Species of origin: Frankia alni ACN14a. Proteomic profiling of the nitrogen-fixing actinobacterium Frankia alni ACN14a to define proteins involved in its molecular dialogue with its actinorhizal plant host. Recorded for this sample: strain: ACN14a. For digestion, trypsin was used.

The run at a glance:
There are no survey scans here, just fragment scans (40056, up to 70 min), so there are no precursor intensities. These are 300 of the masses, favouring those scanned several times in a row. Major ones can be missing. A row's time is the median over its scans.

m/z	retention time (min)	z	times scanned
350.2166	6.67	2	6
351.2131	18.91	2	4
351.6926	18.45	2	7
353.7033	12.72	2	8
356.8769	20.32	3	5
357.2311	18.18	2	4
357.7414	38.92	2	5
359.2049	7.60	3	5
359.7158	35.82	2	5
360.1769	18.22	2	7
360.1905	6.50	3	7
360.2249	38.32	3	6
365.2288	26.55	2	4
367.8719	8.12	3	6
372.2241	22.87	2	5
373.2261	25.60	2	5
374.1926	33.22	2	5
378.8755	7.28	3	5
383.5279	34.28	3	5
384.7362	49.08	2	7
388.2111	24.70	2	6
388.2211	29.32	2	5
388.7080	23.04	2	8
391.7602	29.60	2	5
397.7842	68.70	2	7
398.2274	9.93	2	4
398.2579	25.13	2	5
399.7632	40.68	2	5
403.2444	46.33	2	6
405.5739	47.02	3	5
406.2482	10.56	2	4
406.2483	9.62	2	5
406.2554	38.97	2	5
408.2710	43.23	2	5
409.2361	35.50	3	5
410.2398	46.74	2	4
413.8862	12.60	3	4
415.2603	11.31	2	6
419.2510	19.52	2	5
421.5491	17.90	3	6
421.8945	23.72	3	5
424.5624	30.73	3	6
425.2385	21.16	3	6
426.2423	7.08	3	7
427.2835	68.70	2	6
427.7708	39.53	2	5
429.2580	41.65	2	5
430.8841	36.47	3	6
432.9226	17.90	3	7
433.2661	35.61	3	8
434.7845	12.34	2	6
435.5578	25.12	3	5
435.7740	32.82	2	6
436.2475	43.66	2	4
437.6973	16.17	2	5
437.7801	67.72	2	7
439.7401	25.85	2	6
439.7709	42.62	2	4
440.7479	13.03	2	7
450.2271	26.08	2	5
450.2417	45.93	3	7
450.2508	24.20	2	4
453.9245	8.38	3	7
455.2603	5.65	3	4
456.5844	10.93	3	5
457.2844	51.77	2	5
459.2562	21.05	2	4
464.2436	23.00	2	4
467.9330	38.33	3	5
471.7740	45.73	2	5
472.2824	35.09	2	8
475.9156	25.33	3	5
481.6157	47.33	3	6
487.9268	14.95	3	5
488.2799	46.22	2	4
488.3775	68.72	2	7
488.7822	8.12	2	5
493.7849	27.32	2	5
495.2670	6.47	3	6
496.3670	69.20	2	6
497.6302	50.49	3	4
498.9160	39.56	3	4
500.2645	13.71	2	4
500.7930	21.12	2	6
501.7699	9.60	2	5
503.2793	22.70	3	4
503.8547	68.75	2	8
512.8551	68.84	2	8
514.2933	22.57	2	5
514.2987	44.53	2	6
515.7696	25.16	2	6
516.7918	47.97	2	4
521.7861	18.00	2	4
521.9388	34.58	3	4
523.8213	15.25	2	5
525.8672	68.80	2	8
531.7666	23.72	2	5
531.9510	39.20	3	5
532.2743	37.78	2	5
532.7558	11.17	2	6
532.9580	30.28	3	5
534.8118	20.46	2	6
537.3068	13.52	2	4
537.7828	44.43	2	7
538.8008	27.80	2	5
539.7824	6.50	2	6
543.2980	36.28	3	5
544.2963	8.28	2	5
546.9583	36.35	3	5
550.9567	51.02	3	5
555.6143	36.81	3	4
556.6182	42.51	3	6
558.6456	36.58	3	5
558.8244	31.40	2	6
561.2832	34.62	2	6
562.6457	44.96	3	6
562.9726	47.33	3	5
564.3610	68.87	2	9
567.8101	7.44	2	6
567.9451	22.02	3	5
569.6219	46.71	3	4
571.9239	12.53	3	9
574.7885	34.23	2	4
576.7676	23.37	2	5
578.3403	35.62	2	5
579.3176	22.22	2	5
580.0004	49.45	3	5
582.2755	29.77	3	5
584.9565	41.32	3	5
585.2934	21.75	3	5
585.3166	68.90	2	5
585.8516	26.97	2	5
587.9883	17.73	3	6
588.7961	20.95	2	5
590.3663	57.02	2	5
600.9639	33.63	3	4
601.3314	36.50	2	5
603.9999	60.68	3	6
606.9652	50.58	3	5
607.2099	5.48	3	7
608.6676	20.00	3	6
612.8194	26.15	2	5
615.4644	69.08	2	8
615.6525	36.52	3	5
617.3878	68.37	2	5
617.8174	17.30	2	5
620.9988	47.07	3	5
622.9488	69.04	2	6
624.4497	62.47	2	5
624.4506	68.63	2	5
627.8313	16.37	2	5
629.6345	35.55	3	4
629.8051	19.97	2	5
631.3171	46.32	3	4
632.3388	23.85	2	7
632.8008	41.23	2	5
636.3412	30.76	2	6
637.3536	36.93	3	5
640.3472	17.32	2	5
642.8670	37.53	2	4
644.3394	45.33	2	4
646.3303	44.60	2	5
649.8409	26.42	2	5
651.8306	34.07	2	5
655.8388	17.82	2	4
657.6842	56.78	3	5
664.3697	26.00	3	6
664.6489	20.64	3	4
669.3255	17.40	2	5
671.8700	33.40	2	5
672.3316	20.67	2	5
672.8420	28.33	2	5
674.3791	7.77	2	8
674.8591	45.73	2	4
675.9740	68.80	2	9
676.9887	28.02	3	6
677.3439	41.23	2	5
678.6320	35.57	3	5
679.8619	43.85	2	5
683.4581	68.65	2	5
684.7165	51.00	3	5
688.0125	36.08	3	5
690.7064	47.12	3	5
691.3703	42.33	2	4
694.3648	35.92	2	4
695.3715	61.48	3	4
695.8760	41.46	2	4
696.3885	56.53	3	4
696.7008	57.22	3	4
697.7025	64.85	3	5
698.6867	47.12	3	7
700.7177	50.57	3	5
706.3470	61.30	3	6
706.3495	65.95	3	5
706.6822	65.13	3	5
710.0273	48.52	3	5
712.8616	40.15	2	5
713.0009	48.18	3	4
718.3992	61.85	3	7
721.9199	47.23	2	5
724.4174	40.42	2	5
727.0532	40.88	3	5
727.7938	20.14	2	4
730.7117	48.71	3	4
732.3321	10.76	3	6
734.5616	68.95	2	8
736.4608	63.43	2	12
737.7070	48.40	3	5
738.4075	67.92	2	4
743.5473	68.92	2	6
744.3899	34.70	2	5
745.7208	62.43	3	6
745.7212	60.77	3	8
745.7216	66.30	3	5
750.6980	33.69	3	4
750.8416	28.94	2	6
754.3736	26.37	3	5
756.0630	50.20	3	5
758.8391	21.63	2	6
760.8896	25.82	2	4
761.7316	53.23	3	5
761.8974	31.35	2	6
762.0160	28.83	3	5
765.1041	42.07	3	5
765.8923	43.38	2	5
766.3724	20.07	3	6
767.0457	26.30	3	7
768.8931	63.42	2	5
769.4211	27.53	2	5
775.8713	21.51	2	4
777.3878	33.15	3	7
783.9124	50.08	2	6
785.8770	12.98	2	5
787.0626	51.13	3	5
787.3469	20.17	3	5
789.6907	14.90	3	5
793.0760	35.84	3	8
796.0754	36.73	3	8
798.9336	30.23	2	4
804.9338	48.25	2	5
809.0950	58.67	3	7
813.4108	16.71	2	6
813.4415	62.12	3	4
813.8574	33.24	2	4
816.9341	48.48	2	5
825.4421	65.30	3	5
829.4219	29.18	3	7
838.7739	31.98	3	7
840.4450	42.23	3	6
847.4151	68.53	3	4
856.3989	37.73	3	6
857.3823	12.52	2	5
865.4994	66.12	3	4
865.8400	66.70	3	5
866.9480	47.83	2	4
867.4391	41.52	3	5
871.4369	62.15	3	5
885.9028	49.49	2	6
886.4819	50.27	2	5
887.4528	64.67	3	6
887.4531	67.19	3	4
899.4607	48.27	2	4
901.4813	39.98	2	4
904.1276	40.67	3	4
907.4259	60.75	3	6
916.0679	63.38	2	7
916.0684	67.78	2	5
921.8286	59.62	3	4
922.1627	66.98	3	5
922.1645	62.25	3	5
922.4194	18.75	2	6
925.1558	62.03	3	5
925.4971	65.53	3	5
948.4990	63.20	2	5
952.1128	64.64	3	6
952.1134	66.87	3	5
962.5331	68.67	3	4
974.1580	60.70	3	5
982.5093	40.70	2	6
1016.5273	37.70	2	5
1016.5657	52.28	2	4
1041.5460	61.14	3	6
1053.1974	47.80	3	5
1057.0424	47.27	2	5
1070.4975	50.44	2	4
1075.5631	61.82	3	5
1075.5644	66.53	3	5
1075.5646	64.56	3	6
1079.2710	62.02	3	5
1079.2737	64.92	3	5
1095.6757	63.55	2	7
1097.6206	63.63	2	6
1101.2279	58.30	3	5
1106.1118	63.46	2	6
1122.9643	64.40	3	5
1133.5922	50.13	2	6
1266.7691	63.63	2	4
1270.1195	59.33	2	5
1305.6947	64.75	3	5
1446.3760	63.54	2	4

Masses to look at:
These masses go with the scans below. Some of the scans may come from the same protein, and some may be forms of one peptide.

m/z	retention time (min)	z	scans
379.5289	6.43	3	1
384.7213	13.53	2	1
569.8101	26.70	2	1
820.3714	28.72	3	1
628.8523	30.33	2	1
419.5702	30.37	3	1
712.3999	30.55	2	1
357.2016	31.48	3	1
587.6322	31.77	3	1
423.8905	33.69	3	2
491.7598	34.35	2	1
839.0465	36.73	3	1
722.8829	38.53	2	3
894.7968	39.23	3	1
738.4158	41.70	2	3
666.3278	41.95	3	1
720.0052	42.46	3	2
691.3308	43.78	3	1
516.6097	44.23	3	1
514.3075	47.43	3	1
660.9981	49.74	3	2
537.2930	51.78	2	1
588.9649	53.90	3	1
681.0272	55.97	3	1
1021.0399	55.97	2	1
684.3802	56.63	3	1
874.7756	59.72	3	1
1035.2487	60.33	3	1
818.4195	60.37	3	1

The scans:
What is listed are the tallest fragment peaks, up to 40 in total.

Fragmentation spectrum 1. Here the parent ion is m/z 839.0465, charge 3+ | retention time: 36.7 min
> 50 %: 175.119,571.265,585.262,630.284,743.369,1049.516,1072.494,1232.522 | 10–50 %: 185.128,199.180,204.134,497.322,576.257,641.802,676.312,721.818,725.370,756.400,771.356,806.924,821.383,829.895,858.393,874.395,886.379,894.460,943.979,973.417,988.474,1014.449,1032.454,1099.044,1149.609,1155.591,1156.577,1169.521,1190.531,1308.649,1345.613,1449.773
Peak annotations:
m/z 175.12: y1 +R
m/z 630.28: y6
m/z 743.37: y7 +L
m/z 858.39: y8 +D
m/z 973.42: y9 +D
m/z 1072.49: y10 +V
m/z 1232.52: y11 +C[+57.0215]
m/z 1345.61: y12 +I
m/z 874.40: b8
m/z 1032.45: b10 +GT
m/z 1169.52: b11 +H
m/z 585.26: b11^2+
m/z 641.80: b12^2+ +I
m/z 721.82: b13^2+ +C[+57.0215]
m/z 771.36: b14^2+ +V
m/z 886.38: b16^2+ +DD
m/z 725.37: y7-H2O
m/z 1014.45: b10-H2O
m/z 576.26: b11-H2O^2+
m/z 185.13: int. AL
Top candidate: SDTALRDDGTHIC[+57.0215]VDDLPEGGDR at M+1, 90%
From: Uncharacterized protein (FRAAL1816, Q0RPR3)

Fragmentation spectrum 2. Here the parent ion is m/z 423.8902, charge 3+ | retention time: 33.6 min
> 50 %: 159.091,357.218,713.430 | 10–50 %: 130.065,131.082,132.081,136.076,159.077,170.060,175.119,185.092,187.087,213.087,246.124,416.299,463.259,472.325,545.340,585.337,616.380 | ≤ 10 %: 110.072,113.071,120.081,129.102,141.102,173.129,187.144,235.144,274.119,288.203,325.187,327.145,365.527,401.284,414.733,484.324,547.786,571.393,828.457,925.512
Peak annotations:
m/z 416.30: y3 +IRK
m/z 545.34: y4 +E
m/z 616.38: y5 +A
m/z 713.43: y6 +P
m/z 357.22: y6^2+
m/z 828.46: y7 +D
m/z 414.73: y7^2+
m/z 925.51: y8 +P
m/z 463.26: y8^2+
m/z 159.08: b2 +AS
m/z 129.10: y1-H2O
m/z 547.79: y9-NH3^2+
m/z 327.15: b3-H2O
m/z 131.08: a2
m/z 185.09: int. PD-CO
m/z 213.09: int. PD
m/z 246.12: int. SW-CO
m/z 274.12: int. SW
m/z 159.09: W immonium
Top candidate: ASWPDPAEIRK, 99%
From: Valine--tRNA ligase (valS, Q0RP11)

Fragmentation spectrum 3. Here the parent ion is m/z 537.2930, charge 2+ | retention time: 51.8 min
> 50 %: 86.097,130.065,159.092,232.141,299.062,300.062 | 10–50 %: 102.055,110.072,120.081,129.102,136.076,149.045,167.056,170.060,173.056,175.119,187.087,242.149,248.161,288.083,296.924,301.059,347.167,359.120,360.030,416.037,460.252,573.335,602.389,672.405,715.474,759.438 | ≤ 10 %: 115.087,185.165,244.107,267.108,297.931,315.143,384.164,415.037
Peak annotations:
m/z 248.16: y2 +TK
m/z 602.39: y6
m/z 715.47: y7 +I
m/z 173.06: b2 +DG
m/z 288.08: b3 +D
m/z 359.12: b4 +A
m/z 129.10: y1-H2O
m/z 86.10: L/I immonium
Top candidate: DGDAIGALLTK, 99%
From: Probable cell division protein WhiA (whiA, Q0RH03)

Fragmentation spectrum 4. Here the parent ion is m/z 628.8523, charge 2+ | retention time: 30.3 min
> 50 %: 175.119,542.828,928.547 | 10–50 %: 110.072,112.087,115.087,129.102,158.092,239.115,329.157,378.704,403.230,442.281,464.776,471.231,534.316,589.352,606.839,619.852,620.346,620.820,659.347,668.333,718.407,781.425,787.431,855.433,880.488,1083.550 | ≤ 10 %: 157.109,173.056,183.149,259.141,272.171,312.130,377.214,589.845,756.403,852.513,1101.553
Peak annotations:
m/z 175.12: y1 +R
m/z 377.21: y3 +TT
m/z 718.41: y6 +EIV
m/z 928.55: y8 +PL
m/z 464.78: y8^2+
m/z 542.83: y9^2+ +R
m/z 173.06: b2 +GD
m/z 329.16: b3 +R
m/z 668.33: b6 +PLE
m/z 781.43: b7 +I
m/z 880.49: b8 +V
m/z 157.11: y1-H2O
m/z 158.09: y1-NH3
m/z 259.14: y2-NH3
m/z 534.32: y9-NH3^2+
m/z 312.13: b3-NH3
m/z 619.85: p-H2O^2+
m/z 112.09: R-NH3 immonium
Top candidate: GDRPLEIVTTR, 99%
From: Valine--tRNA ligase (valS, Q0RP11)

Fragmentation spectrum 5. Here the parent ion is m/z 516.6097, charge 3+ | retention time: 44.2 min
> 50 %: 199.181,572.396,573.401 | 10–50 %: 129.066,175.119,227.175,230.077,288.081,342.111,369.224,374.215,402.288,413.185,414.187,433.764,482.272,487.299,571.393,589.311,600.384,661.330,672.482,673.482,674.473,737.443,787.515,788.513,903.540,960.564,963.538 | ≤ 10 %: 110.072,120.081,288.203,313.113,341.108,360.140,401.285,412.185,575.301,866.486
Peak annotations:
m/z 175.12: y1 +R
m/z 374.22: y4 +AAG
m/z 487.30: y5 +L
m/z 600.38: y6 +L
m/z 737.44: y7 +H
m/z 369.22: y7^2+
m/z 866.49: y8 +E
m/z 963.54: y9 +P
m/z 482.27: y9^2+
m/z 575.30: y11^2+ +DA
m/z 661.33: y13^2+ +GD
m/z 227.18: b2 +IL
m/z 199.18: a2
m/z 129.07: int. AG
m/z 288.08: int. GDD
m/z 110.07: H immonium
Top candidate: ILGDDAPEHLLAAGR, 99%
From: Probable cell division protein WhiA (whiA, Q0RH03)

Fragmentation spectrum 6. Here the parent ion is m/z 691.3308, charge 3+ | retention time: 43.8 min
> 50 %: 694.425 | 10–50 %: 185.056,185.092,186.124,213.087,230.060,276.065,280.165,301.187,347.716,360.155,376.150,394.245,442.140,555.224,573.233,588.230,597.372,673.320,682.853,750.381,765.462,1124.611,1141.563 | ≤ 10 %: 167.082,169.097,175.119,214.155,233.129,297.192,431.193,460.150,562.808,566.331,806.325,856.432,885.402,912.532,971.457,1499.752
Peak annotations:
m/z 301.19: y3 +PGK
m/z 597.37: y6 +PAK
m/z 694.43: y7 +P
m/z 347.72: y7^2+
m/z 765.46: y8 +A
m/z 912.53: y9 +F
m/z 1124.61: y11 +PD
m/z 562.81: y11^2+
m/z 1499.75: y14 +PYD
m/z 750.38: y14^2+
m/z 276.07: b2 +C[+57.0215]D
m/z 460.15: b4 +PS
m/z 573.23: b5 +L
m/z 186.12: y2-H2O
m/z 442.14: b4-H2O
m/z 555.22: b5-H2O
m/z 167.08: int. PS-H2O
m/z 169.10: int. AP
m/z 185.09: int. PS
m/z 213.09: int. DP
m/z 297.19: int. PAK
m/z 360.16: int. PDF
m/z 376.15: int. PYD
m/z 394.25: int. PPAK
m/z 431.19: int. PDFA
m/z 588.23: int. PYDPD
m/z 673.32: int. PSLPYD
Top candidate: C[+57.0215]DPSLPYDPDFAPPAKPGK, 99%
From: Valine--tRNA ligase (valS, Q0RP11)

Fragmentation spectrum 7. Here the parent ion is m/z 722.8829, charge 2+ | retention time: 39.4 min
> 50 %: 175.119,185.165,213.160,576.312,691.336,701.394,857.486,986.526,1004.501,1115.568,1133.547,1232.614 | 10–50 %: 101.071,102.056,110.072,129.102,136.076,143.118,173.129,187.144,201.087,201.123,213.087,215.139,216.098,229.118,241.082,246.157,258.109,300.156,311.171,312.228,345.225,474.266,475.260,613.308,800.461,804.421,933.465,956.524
Peak annotations:
m/z 175.12: y1 +R
m/z 246.16: y2 +A
m/z 475.26: y5 +GAT
m/z 576.31: y6 +T
m/z 691.34: y7 +D
m/z 804.42: y8 +L
m/z 933.47: y9 +E
m/z 1004.50: y10 +A
m/z 1133.55: y11 +E
m/z 1232.61: y12 +V
m/z 213.16: b2 +IV
m/z 312.23: b3 +V
m/z 185.17: a2
m/z 201.09: int. EA
m/z 229.12: int. VE
m/z 300.16: int. VEA
m/z 102.06: E immonium
Top candidate: IVVEAELDTGATAR, 99%
From: Probable cell division protein WhiA (whiA, Q0RH03)
Apparently also in the isolation window: LSQEEGVNLEGIR (2+, m/z 722.38): b2 201.12, y3 345.23, y4 474.27, y6 701.39, y7 800.46, y8 857.49, y9 986.53, y10 1115.57

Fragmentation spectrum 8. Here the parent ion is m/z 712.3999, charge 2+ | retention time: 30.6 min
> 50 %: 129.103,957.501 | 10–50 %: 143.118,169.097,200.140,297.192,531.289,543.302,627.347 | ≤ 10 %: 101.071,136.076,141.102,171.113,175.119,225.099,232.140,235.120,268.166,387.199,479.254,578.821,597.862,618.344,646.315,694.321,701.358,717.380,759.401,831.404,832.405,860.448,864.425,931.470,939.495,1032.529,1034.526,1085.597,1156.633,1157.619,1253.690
Peak annotations:
m/z 175.12: y1 +R
m/z 232.14: y2 +G
m/z 531.29: y5 +GIE
m/z 646.32: y6 +D
m/z 759.40: y7 +L
m/z 860.45: y8 +T
m/z 957.50: y9 +P
m/z 479.25: y9^2+
m/z 1085.60: y10 +K
m/z 543.30: y10^2+
m/z 1156.63: y11 +A
m/z 578.82: y11^2+
m/z 1253.69: y12 +P
m/z 627.35: y12^2+
m/z 171.11: b2 +AV
m/z 268.17: b3 +P
m/z 939.50: y9-H2O
m/z 618.34: y12-H2O^2+
m/z 143.12: a2
m/z 141.10: int. PA-CO
m/z 169.10: int. PA
m/z 200.14: int. AK
m/z 297.19: int. PAK
Top candidate: AVPAKPTLDGIEGR, 99%
From: Valine--tRNA ligase (valS, Q0RP11)

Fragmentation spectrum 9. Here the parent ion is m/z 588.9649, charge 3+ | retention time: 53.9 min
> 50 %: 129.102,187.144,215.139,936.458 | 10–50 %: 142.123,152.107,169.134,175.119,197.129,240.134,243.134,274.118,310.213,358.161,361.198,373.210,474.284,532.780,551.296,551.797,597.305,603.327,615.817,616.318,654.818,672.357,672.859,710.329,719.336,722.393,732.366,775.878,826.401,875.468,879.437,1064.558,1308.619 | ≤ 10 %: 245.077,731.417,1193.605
Peak annotations:
m/z 175.12: y1 +R
m/z 361.20: y2 +W
m/z 474.28: y3 +L
m/z 603.33: y4 +E
m/z 732.37: y5 +E
m/z 879.44: y6 +F
m/z 936.46: y7 +G
m/z 1064.56: y8 +K
m/z 532.78: y8^2+
m/z 1193.61: y9 +E
m/z 597.31: y9^2+
m/z 1308.62: y10 +D
m/z 654.82: y10^2+
m/z 719.34: y11^2+ +E
m/z 775.88: y12^2+ +L
m/z 826.40: y13^2+ +T
m/z 215.14: b2 +LT
m/z 710.33: y11-H2O^2+
m/z 197.13: b2-H2O
m/z 310.21: b3-H2O
m/z 187.14: a2
m/z 243.13: int. LE
m/z 245.08: int. ED
m/z 358.16: int. LED
Top candidate: LTLEDEKGFEELWR, 99%
From: Valine--tRNA ligase (valS, Q0RP11)

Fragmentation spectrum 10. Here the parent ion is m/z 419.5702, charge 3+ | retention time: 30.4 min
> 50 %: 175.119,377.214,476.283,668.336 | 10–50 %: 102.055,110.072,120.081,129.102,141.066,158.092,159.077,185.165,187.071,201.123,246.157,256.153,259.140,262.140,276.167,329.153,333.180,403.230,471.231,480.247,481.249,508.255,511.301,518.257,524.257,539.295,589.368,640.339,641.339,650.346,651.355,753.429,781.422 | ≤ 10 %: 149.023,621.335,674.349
Same neutral mass as scan 4, at another charge and at about the same time. Shared peaks include scan 4's b6, b7, y1 and y3.
Peak annotations:
m/z 175.12: y1 +R
m/z 276.17: y2 +T
m/z 377.21: y3 +T
m/z 476.28: y4 +V
m/z 589.37: y5 +I
m/z 539.30: b5
m/z 668.34: b6 +E
m/z 781.42: b7 +I
m/z 158.09: y1-NH3
m/z 259.14: y2-NH3
m/z 511.30: a5
m/z 640.34: a6
m/z 753.43: a7
m/z 201.12: int. VT
m/z 102.06: E immonium
Top candidate: GDRPLEIVTTR, 99%
From: Valine--tRNA ligase (valS, Q0RP11)

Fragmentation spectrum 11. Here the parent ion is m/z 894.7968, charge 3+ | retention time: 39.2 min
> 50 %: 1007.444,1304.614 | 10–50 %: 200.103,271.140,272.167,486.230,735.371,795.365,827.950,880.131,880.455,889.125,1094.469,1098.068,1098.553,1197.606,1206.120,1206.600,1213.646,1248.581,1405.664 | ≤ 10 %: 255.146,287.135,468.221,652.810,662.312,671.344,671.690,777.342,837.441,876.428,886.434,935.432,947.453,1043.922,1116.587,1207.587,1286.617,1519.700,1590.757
Peak annotations:
m/z 272.17: y2 +PR
m/z 1116.59: y10
m/z 1213.65: y11 +P
m/z 827.95: y14^2+ +RER
m/z 837.44: y22^3+
m/z 671.34: b7
m/z 735.37: b13^2+
m/z 1206.12: b22^2+
m/z 255.15: y2-NH3
m/z 1098.07: y19-NH3^2+
m/z 1197.61: b22-NH3^2+
m/z 889.13: p-NH3^3+
Top candidate: TAVAQAELEDRERPGAFHTLAFPR, 60%
From: Valine--tRNA ligase (valS, Q0RP11), if the peptide is right
Apparently also in the isolation window: AQANTPLSPDGTFAEDR (2+, m/z 895.42): b2 200.10, b3 271.14, b5 486.23, y7 795.37, b9 880.46, y9 1007.44, y10 1094.47, y12 1304.61, y13 1405.66, y14 1519.70

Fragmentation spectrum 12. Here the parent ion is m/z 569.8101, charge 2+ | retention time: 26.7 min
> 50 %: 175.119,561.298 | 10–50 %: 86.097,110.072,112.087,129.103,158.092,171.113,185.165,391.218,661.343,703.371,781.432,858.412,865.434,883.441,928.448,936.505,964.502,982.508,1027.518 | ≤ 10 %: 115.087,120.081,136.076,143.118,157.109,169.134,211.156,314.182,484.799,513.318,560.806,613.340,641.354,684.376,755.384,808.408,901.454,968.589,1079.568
Peak annotations:
m/z 175.12: y1 +R
m/z 755.38: y6
m/z 883.44: y7 +Q
m/z 982.51: y8 +V
m/z 661.34: b5
m/z 808.41: b6 +F
m/z 865.43: b7 +G
m/z 964.50: b8 +V
m/z 157.11: y1-H2O
m/z 158.09: y1-NH3
m/z 314.18: y3-NH3
m/z 936.51: a8
m/z 560.81: p-H2O^2+
m/z 561.30: p-NH3^2+
m/z 112.09: R-NH3 immonium
m/z 120.08: F immonium
m/z 136.08: Y immonium
Top candidate: RVQNYFGVR, 99%
From: Valine--tRNA ligase (valS, Q0RP11)

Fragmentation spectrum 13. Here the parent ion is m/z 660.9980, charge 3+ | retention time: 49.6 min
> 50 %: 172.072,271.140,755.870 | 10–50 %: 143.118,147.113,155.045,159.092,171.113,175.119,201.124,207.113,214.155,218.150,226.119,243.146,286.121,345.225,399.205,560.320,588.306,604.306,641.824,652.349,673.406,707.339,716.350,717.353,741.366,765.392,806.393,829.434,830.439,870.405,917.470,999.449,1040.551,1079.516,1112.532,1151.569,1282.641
Peak annotations:
m/z 175.12: y1 +R
m/z 345.23: y3 +AV
m/z 604.31: y6 +GSD
m/z 741.37: y7 +H
m/z 870.41: y8 +E
m/z 999.45: y9 +E
m/z 1112.53: y10 +L
m/z 1282.64: y12 +GL
m/z 641.82: y12^2+
m/z 707.34: y13^2+ +M
m/z 755.87: y14^2+ +P
m/z 806.39: y15^2+ +T
m/z 172.07: b2 +GN
m/z 271.14: b3 +V
m/z 155.05: b2-NH3
m/z 243.15: a3
m/z 143.12: int. GL-CO
m/z 171.11: int. GL
m/z 201.12: int. VT
m/z 286.12: int. PMG
m/z 399.21: int. PMGL
Top candidate: GNVVTPMGLLEEHGSDAVR, 99%
From: Valine--tRNA ligase (valS, Q0RP11)
Apparently also in the isolation window: RM[+15.9949]NIGQILETHLGWVAK (3+, m/z 661.36): y1 147.11, y2 218.15, y5 560.32, y6 673.41, b6 716.35, b7 829.43, y9 1040.55

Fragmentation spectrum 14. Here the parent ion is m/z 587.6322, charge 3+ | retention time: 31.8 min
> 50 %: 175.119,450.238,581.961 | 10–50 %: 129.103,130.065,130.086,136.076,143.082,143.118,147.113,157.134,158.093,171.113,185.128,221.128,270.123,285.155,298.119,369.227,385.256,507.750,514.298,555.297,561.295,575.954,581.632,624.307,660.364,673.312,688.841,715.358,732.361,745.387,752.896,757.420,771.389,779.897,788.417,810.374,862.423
Peak annotations:
m/z 175.12: y1 +R
m/z 385.26: y3 +PL
m/z 514.30: y4 +E
m/z 450.24: y8^2+
m/z 507.75: y9^2+ +N[+0.9840]
m/z 862.42: b6
m/z 624.31: b10^2+
m/z 158.09: y1-NH3
m/z 715.36: y12-NH3^2+
m/z 298.12: b2-NH3
m/z 581.63: p-H2O^3+
m/z 581.96: p-NH3^3+
m/z 136.08: Y immonium
Top candidate: QWYIRN[+0.9840]GGRDEPLR, 80%
From: Valine--tRNA ligase (valS, Q0RP11), if the peptide is right

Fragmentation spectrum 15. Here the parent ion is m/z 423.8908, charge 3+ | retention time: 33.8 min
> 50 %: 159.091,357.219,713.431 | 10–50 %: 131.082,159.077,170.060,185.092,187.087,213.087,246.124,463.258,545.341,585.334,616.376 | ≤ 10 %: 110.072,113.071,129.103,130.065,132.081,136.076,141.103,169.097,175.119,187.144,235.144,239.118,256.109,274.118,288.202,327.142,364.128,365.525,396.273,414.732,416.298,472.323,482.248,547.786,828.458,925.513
The same precursor as scan 2 and at about the same time. The peaks in common include that scan's y4, y5, y6, y6^2+, y7, y7^2+, y8 and y8^2+.
Peak annotations:
m/z 416.30: y3 +IRK
m/z 545.34: y4 +E
m/z 616.38: y5 +A
m/z 713.43: y6 +P
m/z 357.22: y6^2+
m/z 828.46: y7 +D
m/z 414.73: y7^2+
m/z 925.51: y8 +P
m/z 463.26: y8^2+
m/z 159.08: b2 +AS
m/z 129.10: y1-H2O
m/z 547.79: y9-NH3^2+
m/z 327.14: b3-H2O
m/z 131.08: a2
m/z 141.10: int. PA-CO
m/z 169.10: int. PA
m/z 185.09: int. PD-CO
m/z 213.09: int. PD
m/z 246.12: int. SW-CO
m/z 256.11: int. SW-H2O
m/z 274.12: int. SW
m/z 159.09: W immonium
Top candidate: ASWPDPAEIRK, 99%
From: Valine--tRNA ligase (valS, Q0RP11)

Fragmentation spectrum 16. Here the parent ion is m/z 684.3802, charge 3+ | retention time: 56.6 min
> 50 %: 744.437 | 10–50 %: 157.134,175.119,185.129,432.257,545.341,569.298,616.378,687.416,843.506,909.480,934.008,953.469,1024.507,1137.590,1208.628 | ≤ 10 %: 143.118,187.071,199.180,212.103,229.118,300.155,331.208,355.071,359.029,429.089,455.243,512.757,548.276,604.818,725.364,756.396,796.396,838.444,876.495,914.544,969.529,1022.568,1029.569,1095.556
Peak annotations:
m/z 175.12: y1 +R
m/z 331.21: y3 +GV
m/z 432.26: y4 +T
m/z 545.34: y5 +L
m/z 616.38: y6 +A
m/z 687.42: y7 +A
m/z 744.44: y8 +G
m/z 843.51: y9 +V
m/z 914.54: y10 +A
m/z 1029.57: y11 +D
m/z 876.50: y18^2+
m/z 934.01: y19^2+ +D
m/z 969.53: y20^2+ +A
m/z 185.13: b2 +LA
m/z 300.16: b3 +D
m/z 796.40: b8
m/z 909.48: b9 +L
m/z 455.24: b9^2+
m/z 1022.57: b10 +L
m/z 1137.59: b11 +D
m/z 569.30: b11^2+
m/z 1208.63: b12 +A
m/z 604.82: b12^2+
m/z 157.13: a2
m/z 187.07: int. AD
m/z 229.12: int. LD
Top candidate: LADGGRPELLDAVGAALTGVR, 99%
From: Valine--tRNA ligase (valS, Q0RP11)

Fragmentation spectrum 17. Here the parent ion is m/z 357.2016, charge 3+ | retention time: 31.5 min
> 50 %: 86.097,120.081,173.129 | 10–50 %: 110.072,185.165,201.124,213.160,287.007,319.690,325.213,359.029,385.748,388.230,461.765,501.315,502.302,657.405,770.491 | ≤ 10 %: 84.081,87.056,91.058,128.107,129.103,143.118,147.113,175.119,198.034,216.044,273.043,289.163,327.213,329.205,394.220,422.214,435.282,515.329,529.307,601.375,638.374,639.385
Peak annotations:
m/z 175.12: y1 +R
m/z 289.16: y3 +GG
m/z 388.23: y4 +V
m/z 501.32: y5 +I
m/z 638.37: y6 +H
m/z 319.69: y6^2+
m/z 461.77: y10^2+
m/z 86.10: L/I immonium
m/z 110.07: H immonium
m/z 120.08: F immonium
Top candidate: FGGGLHIVGGR, 99%
From: Probable cell division protein WhiA (whiA, Q0RH03)

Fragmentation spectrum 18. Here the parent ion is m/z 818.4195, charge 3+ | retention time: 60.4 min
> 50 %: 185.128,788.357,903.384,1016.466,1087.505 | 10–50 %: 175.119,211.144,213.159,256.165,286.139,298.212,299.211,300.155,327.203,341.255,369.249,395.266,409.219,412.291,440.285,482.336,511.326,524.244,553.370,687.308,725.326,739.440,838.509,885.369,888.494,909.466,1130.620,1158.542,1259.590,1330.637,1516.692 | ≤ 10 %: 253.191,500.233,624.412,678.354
Peak annotations:
m/z 175.12: y1 +R
m/z 409.22: y3 +YA
m/z 524.24: y4 +D
m/z 687.31: y5 +Y
m/z 788.36: y6 +T
m/z 903.38: y7 +D
m/z 1016.47: y8 +L
m/z 1087.51: y9 +A
m/z 1158.54: y10 +A
m/z 1259.59: y11 +T
m/z 1330.64: y12 +A
m/z 1516.69: y14 +DA
m/z 185.13: b2 +AL
m/z 298.21: b3 +L
m/z 369.25: b4 +A
m/z 440.29: b5 +A
m/z 553.37: b6 +L
m/z 624.41: b7 +A
m/z 739.44: b8 +D
m/z 838.51: b9 +V
m/z 885.37: y7-H2O
m/z 341.26: a4
m/z 412.29: a5
m/z 256.17: int. LAA
m/z 286.14: int. ADV
m/z 300.16: int. LAD
m/z 327.20: int. AALA
Top candidate: ALLAALADVVDAATAALDTYDYAR, 90%
From: Valine--tRNA ligase (valS, Q0RP11)
Apparently also in the isolation window: LVLVGVPDPTMTVELPLAEVFGR (3+, m/z 818.12): b2 213.16, b5 482.34, y6 678.35, y8 888.49, y10 1130.62

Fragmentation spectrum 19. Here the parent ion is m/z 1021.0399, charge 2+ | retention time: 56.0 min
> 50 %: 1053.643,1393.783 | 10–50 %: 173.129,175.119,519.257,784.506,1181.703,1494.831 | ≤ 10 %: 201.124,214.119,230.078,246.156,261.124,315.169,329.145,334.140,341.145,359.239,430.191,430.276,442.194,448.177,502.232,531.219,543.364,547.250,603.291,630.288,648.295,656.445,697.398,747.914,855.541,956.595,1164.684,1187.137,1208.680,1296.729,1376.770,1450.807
Peak annotations:
m/z 175.12: y1 +R
m/z 246.16: y2 +A
m/z 359.24: y3 +L
m/z 430.28: y4 +A
m/z 543.36: y5 +L
m/z 656.45: y6 +I
m/z 784.51: y8 +GA
m/z 855.54: y9 +A
m/z 956.60: y10 +T
m/z 1053.64: y11 +P
m/z 1181.70: y12 +Q
m/z 1296.73: y13 +D
m/z 1393.78: y14 +P
m/z 697.40: y14^2+
m/z 1494.83: y15 +T
m/z 747.91: y15^2+
m/z 334.14: b3 +FAD
m/z 448.18: b5 +GG
m/z 547.25: b6 +V
m/z 648.30: b7 +T
m/z 1164.68: y12-NH3
m/z 1376.77: y14-NH3
m/z 630.29: b7-H2O
m/z 519.26: a6
m/z 173.13: int. VT-CO
m/z 201.12: int. VT
m/z 214.12: int. GGV
m/z 230.08: int. DGG
m/z 315.17: int. GGVT
m/z 329.15: int. DGGV
m/z 341.15: int. PDQ
m/z 442.19: int. TPDQ
Top candidate: FADGGVTPDQPTAGAILALAR, 99%
From: Uncharacterized protein (FRAAL1816, Q0RPR3)

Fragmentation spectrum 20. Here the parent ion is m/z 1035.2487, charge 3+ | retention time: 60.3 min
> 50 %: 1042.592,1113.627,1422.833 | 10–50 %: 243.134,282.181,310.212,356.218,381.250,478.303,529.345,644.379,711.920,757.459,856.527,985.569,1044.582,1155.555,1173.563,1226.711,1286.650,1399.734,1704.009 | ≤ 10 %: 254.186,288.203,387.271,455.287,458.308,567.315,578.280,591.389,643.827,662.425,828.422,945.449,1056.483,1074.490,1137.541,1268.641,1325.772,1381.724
Peak annotations: none made
Top candidate: unknown

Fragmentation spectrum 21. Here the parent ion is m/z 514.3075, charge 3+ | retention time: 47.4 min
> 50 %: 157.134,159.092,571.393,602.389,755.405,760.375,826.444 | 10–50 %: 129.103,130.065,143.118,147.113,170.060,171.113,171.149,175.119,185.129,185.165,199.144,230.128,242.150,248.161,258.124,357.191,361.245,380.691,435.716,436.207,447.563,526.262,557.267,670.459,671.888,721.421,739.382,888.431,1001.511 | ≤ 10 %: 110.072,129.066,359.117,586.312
Against scan 3, the neutral mass is about 467.33 Da heavier. The peaks in common include scan 3's y2 and y6. Moved by the same mass: scan 3's b3 to 755.41 (b7 here), b4 to 826.44 (b8 here).
Peak annotations:
m/z 147.11: y1 +K
m/z 248.16: y2 +T
m/z 361.25: y3 +L
m/z 602.39: y6 +GAL
m/z 671.89: y13^2+
m/z 721.42: y14^2+ +V
m/z 199.14: b2 +VV
m/z 755.41: b7
m/z 826.44: b8 +A
m/z 129.10: y1-H2O
m/z 171.15: a2
m/z 242.15: int. AIG
m/z 359.12: int. DGDA
Top candidate: VVIRDGDAIGALLTK, 99%
From: Probable cell division protein WhiA (whiA, Q0RH03)
Apparently also in the isolation window: ALWAVLQPHTYSR (3+, m/z 514.61): y1 175.12, b2 185.13, y4 526.26, y6 760.38, y7 888.43, y8 1001.51

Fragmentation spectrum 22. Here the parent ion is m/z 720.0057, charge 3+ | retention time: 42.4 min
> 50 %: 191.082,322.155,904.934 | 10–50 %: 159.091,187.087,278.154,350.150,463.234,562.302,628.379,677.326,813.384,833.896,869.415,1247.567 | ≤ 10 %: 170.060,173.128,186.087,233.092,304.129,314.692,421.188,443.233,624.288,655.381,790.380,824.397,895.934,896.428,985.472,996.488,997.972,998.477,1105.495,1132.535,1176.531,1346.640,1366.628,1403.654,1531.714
Peak annotations:
m/z 278.15: y2 +MK
m/z 463.23: y4 +GQ
m/z 562.30: y5 +V
m/z 677.33: y6 +D
m/z 824.40: y7 +F
m/z 996.49: y9 +TA
m/z 1366.63: y13
m/z 790.38: y15^2+ +GR
m/z 833.90: y16^2+ +S
m/z 869.42: y17^2+ +A
m/z 904.93: y18^2+ +A
m/z 997.97: y19^2+ +W
m/z 350.15: b2 +YW
m/z 421.19: b3 +A
m/z 895.93: y18-H2O^2+
m/z 896.43: y18-NH3^2+
m/z 322.16: a2
m/z 186.09: int. GQ
m/z 159.09: W immonium
m/z 998.48: y19^2+ isotope
Top candidate: YWAASGRPGTDTAFDVGQMK, 99%
From: Valine--tRNA ligase (valS, Q0RP11)

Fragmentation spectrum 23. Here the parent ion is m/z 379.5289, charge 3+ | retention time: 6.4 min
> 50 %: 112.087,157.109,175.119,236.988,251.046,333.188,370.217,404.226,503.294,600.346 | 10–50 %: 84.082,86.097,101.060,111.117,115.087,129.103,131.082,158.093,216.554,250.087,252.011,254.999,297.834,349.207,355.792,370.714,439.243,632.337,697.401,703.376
Peak annotations:
m/z 175.12: y1 +R
m/z 333.19: y3 +SA
m/z 404.23: y4 +A
m/z 503.29: y5 +V
m/z 632.34: y6 +E
m/z 703.38: y7 +A
m/z 157.11: y1-H2O
m/z 158.09: y1-NH3
m/z 131.08: a2
m/z 84.08: K-NH3 immonium
m/z 112.09: R-NH3 immonium
Top candidate: ASM[+15.9949]KAEVASAR, 99%
From: Valine--tRNA ligase (valS, Q0RP11)

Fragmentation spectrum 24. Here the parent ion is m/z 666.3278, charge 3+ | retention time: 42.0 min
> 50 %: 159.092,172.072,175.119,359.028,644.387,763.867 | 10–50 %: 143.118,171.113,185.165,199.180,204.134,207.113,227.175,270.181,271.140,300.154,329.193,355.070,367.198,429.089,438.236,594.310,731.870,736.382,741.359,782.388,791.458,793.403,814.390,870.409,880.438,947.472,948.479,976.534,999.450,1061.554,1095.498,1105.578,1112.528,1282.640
Relative to scan 13, the neutral mass is about 15.99 Da heavier. Recurring here: that scan's b2, b3, y1, y7, y8, y9, y10 and y12. Moved by the same mass, divided by the ion's charge: scan 13's y14^2+ to 763.87, y15^2+ to 814.39.
Peak annotations:
m/z 175.12: y1 +R
m/z 741.36: y7
m/z 870.41: y8 +E
m/z 999.45: y9 +E
m/z 1112.53: y10 +L
m/z 1282.64: y12 +GL
m/z 763.87: y14^2+ +PM[+15.9949]
m/z 814.39: y15^2+ +T
m/z 172.07: b2 +GN
m/z 271.14: b3 +V
m/z 1095.50: y10-NH3
m/z 731.87: y14-CH4SO^2+
m/z 782.39: y15-CH4SO^2+
Top candidate: GNVVTPM[+15.9949]GLLEEHGSDAVR, 99%
From: Valine--tRNA ligase (valS, Q0RP11)

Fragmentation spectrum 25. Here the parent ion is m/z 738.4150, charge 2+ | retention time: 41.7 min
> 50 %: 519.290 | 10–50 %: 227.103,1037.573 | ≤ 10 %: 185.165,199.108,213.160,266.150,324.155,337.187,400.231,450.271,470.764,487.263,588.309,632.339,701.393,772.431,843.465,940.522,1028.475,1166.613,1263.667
Peak annotations:
m/z 400.23: y4
m/z 487.26: y5 +S
m/z 588.31: y6 +T
m/z 701.39: y7 +I
m/z 772.43: y8 +A
m/z 843.47: y9 +A
m/z 940.52: y10 +P
m/z 470.76: y10^2+
m/z 1037.57: y11 +P
m/z 519.29: y11^2+
m/z 1166.61: y12 +E
m/z 1263.67: y13 +P
m/z 632.34: y13^2+
m/z 213.16: b2 +LV
m/z 185.17: a2
m/z 199.11: int. PE-CO
m/z 227.10: int. PE
m/z 266.15: int. PPA
m/z 324.16: int. PEP
m/z 337.19: int. PPAA
m/z 450.27: int. PPAAI
Top candidate: LVPEPPAAITSPAGR, 99%
From: Valine--tRNA ligase (valS, Q0RP11)

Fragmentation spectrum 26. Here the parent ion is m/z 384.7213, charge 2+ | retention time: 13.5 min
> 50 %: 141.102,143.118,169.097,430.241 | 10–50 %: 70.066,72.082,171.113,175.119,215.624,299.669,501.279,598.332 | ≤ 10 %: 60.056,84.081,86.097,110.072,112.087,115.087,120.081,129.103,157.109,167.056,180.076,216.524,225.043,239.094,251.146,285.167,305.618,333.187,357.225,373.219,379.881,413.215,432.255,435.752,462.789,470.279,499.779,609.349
Peak annotations:
m/z 175.12: y1 +R
m/z 333.19: y3 +SA
m/z 430.24: y4 +P
m/z 215.62: y4^2+
m/z 501.28: y5 +A
m/z 251.15: y5^2+
m/z 598.33: y6 +P
m/z 299.67: y6^2+
m/z 171.11: b2 +AV
m/z 157.11: y1-H2O
m/z 413.22: y4-NH3
m/z 143.12: a2
m/z 141.10: int. PA-CO
m/z 169.10: int. PA
m/z 70.07: P immonium
m/z 72.08: V immonium
m/z 112.09: R-NH3 immonium
Top candidate: AVPAPSAR, 99%
From: Valine--tRNA ligase (valS, Q0RP11)

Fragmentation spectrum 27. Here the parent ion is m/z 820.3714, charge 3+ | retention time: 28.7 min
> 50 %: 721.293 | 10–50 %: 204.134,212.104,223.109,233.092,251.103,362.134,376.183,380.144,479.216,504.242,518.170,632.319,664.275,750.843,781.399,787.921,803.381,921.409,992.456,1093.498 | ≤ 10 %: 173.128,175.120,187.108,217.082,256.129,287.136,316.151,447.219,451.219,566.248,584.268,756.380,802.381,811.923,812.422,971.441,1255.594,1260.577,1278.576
Peak annotations:
m/z 204.13: y2 +GK
m/z 376.18: y4 +GD
m/z 447.22: y5 +A
m/z 504.24: y6 +G
m/z 664.28: y7 +C[+57.0215]
m/z 721.29: y8 +G
m/z 921.41: y10 +TV
m/z 992.46: y11 +A
m/z 1093.50: y12 +T
m/z 1278.58: y14 +GQ
m/z 251.10: b2 +YS
m/z 380.14: b3 +E
m/z 479.22: b4 +V
m/z 566.25: b5 +S
m/z 187.11: y2-NH3
m/z 1260.58: y14-H2O
m/z 233.09: b2-H2O
m/z 362.13: b3-H2O
m/z 223.11: a2
m/z 451.22: a4
m/z 217.08: int. SE
m/z 256.13: int. GPT
m/z 287.14: int. TGQ
m/z 316.15: int. SEV
Top candidate: YSEVSGPTSATTGQTATVGC[+57.0215]GAGDGK, 99%
From: Uncharacterized protein (FRAAL6461, Q0RBU6)

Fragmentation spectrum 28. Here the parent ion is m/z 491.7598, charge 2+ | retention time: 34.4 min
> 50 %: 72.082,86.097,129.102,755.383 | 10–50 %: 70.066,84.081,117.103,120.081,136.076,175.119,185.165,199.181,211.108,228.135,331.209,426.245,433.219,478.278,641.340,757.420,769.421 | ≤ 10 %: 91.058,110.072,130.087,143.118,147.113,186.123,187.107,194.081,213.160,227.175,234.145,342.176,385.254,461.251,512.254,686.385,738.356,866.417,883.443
Against scan 12, this peptide measures about 156.10 Da lighter. The peaks in common include scan 12's y1, y6 and y7.
Peak annotations:
m/z 175.12: y1 +R
m/z 331.21: y3 +GV
m/z 478.28: y4 +F
m/z 641.34: y5 +Y
m/z 755.38: y6 +N
m/z 883.44: y7 +Q
m/z 228.14: b2 +VQ
m/z 342.18: b3 +N
m/z 461.25: y4-NH3
m/z 738.36: y6-NH3
m/z 866.42: y7-NH3
m/z 211.11: b2-NH3
m/z 72.08: V immonium
m/z 120.08: F immonium
m/z 136.08: Y immonium
Top candidate: VQNYFGVR, 99%
From: Valine--tRNA ligase (valS, Q0RP11)

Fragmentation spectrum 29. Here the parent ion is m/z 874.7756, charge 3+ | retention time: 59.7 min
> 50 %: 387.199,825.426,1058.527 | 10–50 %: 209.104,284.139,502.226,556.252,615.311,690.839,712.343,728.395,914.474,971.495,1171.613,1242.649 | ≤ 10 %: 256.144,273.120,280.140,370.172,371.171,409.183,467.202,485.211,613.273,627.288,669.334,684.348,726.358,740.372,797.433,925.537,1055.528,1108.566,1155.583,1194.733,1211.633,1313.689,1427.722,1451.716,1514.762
Peak annotations:
m/z 387.20: y3 +PDR
m/z 502.23: y4 +D
m/z 615.31: y5 +L
m/z 728.40: y6 +I
m/z 914.47: y7 +W
m/z 971.50: y8 +G
m/z 1058.53: y9 +S
m/z 1171.61: y10 +I
m/z 1242.65: y11 +A
m/z 1313.69: y12 +A
m/z 1427.72: y13 +N
m/z 1514.76: y14 +S
m/z 209.10: b2 +AH
m/z 280.14: b3 +A
m/z 409.18: b4 +E
m/z 556.25: b5 +F
m/z 613.27: b6 +G
m/z 712.34: b7 +V
m/z 825.43: b8 +L
m/z 1108.57: b10 +PW
m/z 690.84: b13^2+ +SNA
m/z 1451.72: b14 +A
m/z 726.36: b14^2+
m/z 273.12: y2-NH3
m/z 370.17: y3-NH3
m/z 684.35: a7
m/z 797.43: a8
m/z 256.14: int. PW-CO
m/z 284.14: int. PW
m/z 371.17: int. PWS
m/z 485.21: int. HAEF
m/z 627.29: int. PWSNAA
Top candidate: AHAEFGVLPWSNAAISGWILDPDR, 99%
From: Valine--tRNA ligase (valS, Q0RP11)

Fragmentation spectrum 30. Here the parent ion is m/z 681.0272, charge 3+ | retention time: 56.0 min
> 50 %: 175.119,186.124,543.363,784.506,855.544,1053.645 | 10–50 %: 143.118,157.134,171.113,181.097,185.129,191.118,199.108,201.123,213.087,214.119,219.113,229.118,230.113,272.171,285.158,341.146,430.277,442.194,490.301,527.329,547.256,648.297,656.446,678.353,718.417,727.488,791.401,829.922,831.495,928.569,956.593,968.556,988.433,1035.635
Same neutral mass as scan 19, at another charge and at about the same time. The peaks in common include scan 19's y1, y4, y5, y6, y8, y9, y10 and y11.
Peak annotations:
m/z 175.12: y1 +R
m/z 430.28: y4 +ALA
m/z 543.36: y5 +L
m/z 656.45: y6 +I
m/z 727.49: y7 +A
m/z 784.51: y8 +G
m/z 855.54: y9 +A
m/z 956.59: y10 +T
m/z 1053.65: y11 +P
m/z 527.33: y11^2+
m/z 219.11: b2 +FA
m/z 547.26: b6
m/z 648.30: b7 +T
m/z 988.43: b10 +PDQ
m/z 1035.64: y11-H2O
m/z 191.12: a2
m/z 157.13: int. AI-CO
m/z 171.11: int. TP-CO
m/z 181.10: int. TP-H2O
m/z 185.13: int. AI
m/z 199.11: int. TP
m/z 201.12: int. VT
m/z 213.09: int. PD
m/z 214.12: int. GGV
m/z 230.11: int. TAG
m/z 341.15: int. PDQ
m/z 442.19: int. TPDQ
Top candidate: FADGGVTPDQPTAGAILALAR, 99%
From: Uncharacterized protein (FRAAL1816, Q0RPR3)

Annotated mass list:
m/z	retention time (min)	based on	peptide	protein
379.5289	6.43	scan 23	ASM[+15.9949]KAEVASAR	valS
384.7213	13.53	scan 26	AVPAPSAR	valS
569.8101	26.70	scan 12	RVQNYFGVR	valS
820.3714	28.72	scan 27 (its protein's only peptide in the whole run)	YSEVSGPTSATTGQTATVGC[+57.0215]GAGDGK	Uncharacterized protein (Q0RBU6) (rests on one peptide)
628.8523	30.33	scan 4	GDRPLEIVTTR	valS
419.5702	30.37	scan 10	GDRPLEIVTTR	valS
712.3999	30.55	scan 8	AVPAKPTLDGIEGR	valS
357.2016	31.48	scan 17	FGGGLHIVGGR	whiA
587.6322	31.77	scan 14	QWYIRN[+0.9840]GGRDEPLR (uncertain)	valS, if the peptide is right
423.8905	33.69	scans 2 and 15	ASWPDPAEIRK	valS
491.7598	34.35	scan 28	VQNYFGVR	valS
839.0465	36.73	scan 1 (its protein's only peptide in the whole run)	SDTALRDDGTHIC[+57.0215]VDDLPEGGDR at M+1	Uncharacterized protein (Q0RPR3) (rests on one peptide)
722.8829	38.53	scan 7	IVVEAELDTGATAR	whiA
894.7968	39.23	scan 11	TAVAQAELEDRERPGAFHTLAFPR (uncertain)	valS, if the peptide is right
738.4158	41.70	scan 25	LVPEPPAAITSPAGR	valS
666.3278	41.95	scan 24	GNVVTPM[+15.9949]GLLEEHGSDAVR	valS
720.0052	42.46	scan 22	YWAASGRPGTDTAFDVGQMK	valS
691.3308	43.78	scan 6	C[+57.0215]DPSLPYDPDFAPPAKPGK	valS
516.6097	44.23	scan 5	ILGDDAPEHLLAAGR	whiA
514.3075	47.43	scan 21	VVIRDGDAIGALLTK	whiA
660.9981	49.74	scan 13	GNVVTPMGLLEEHGSDAVR	valS
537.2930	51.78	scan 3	DGDAIGALLTK	whiA
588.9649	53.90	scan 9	LTLEDEKGFEELWR	valS
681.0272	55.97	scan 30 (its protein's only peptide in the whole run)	FADGGVTPDQPTAGAILALAR	Uncharacterized protein (Q0RPR3) (rests on one peptide)
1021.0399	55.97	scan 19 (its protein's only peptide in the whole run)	FADGGVTPDQPTAGAILALAR	Uncharacterized protein (Q0RPR3) (rests on one peptide)
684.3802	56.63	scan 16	LADGGRPELLDAVGAALTGVR	valS
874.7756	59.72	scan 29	AHAEFGVLPWSNAAISGWILDPDR	valS
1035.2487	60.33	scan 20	unknown	-
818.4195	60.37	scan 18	ALLAALADVVDAATAALDTYDYAR	valS

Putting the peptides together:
- Scans 1, 19 and 30: 2 peptides of Uncharacterized protein (FRAAL1816, Q0RPR3). These scans cover residues 32-54 and 64-84 of its 94 residues.
- Scans 2, 4, 6, 8, 9, 10, 12, 13, 15, 16, 18, 22, 23, 24, 25, 26, 28 and 29: 15 peptides of Valine--tRNA ligase (valS, Q0RP11). These scans cover residues 13-34, 111-138, 155-168, 338-352, 397-407, 570-593, 601-639, 717-740, 814-845 and 853-863 of its 906 residues. Scans 11 and 14 may belong here too.
- Scans 3, 5, 7, 17 and 21: 5 peptides of Probable cell division protein WhiA (whiA, Q0RH03). These scans cover residues 30-54, 182-196 and 250-264 of its 325 residues.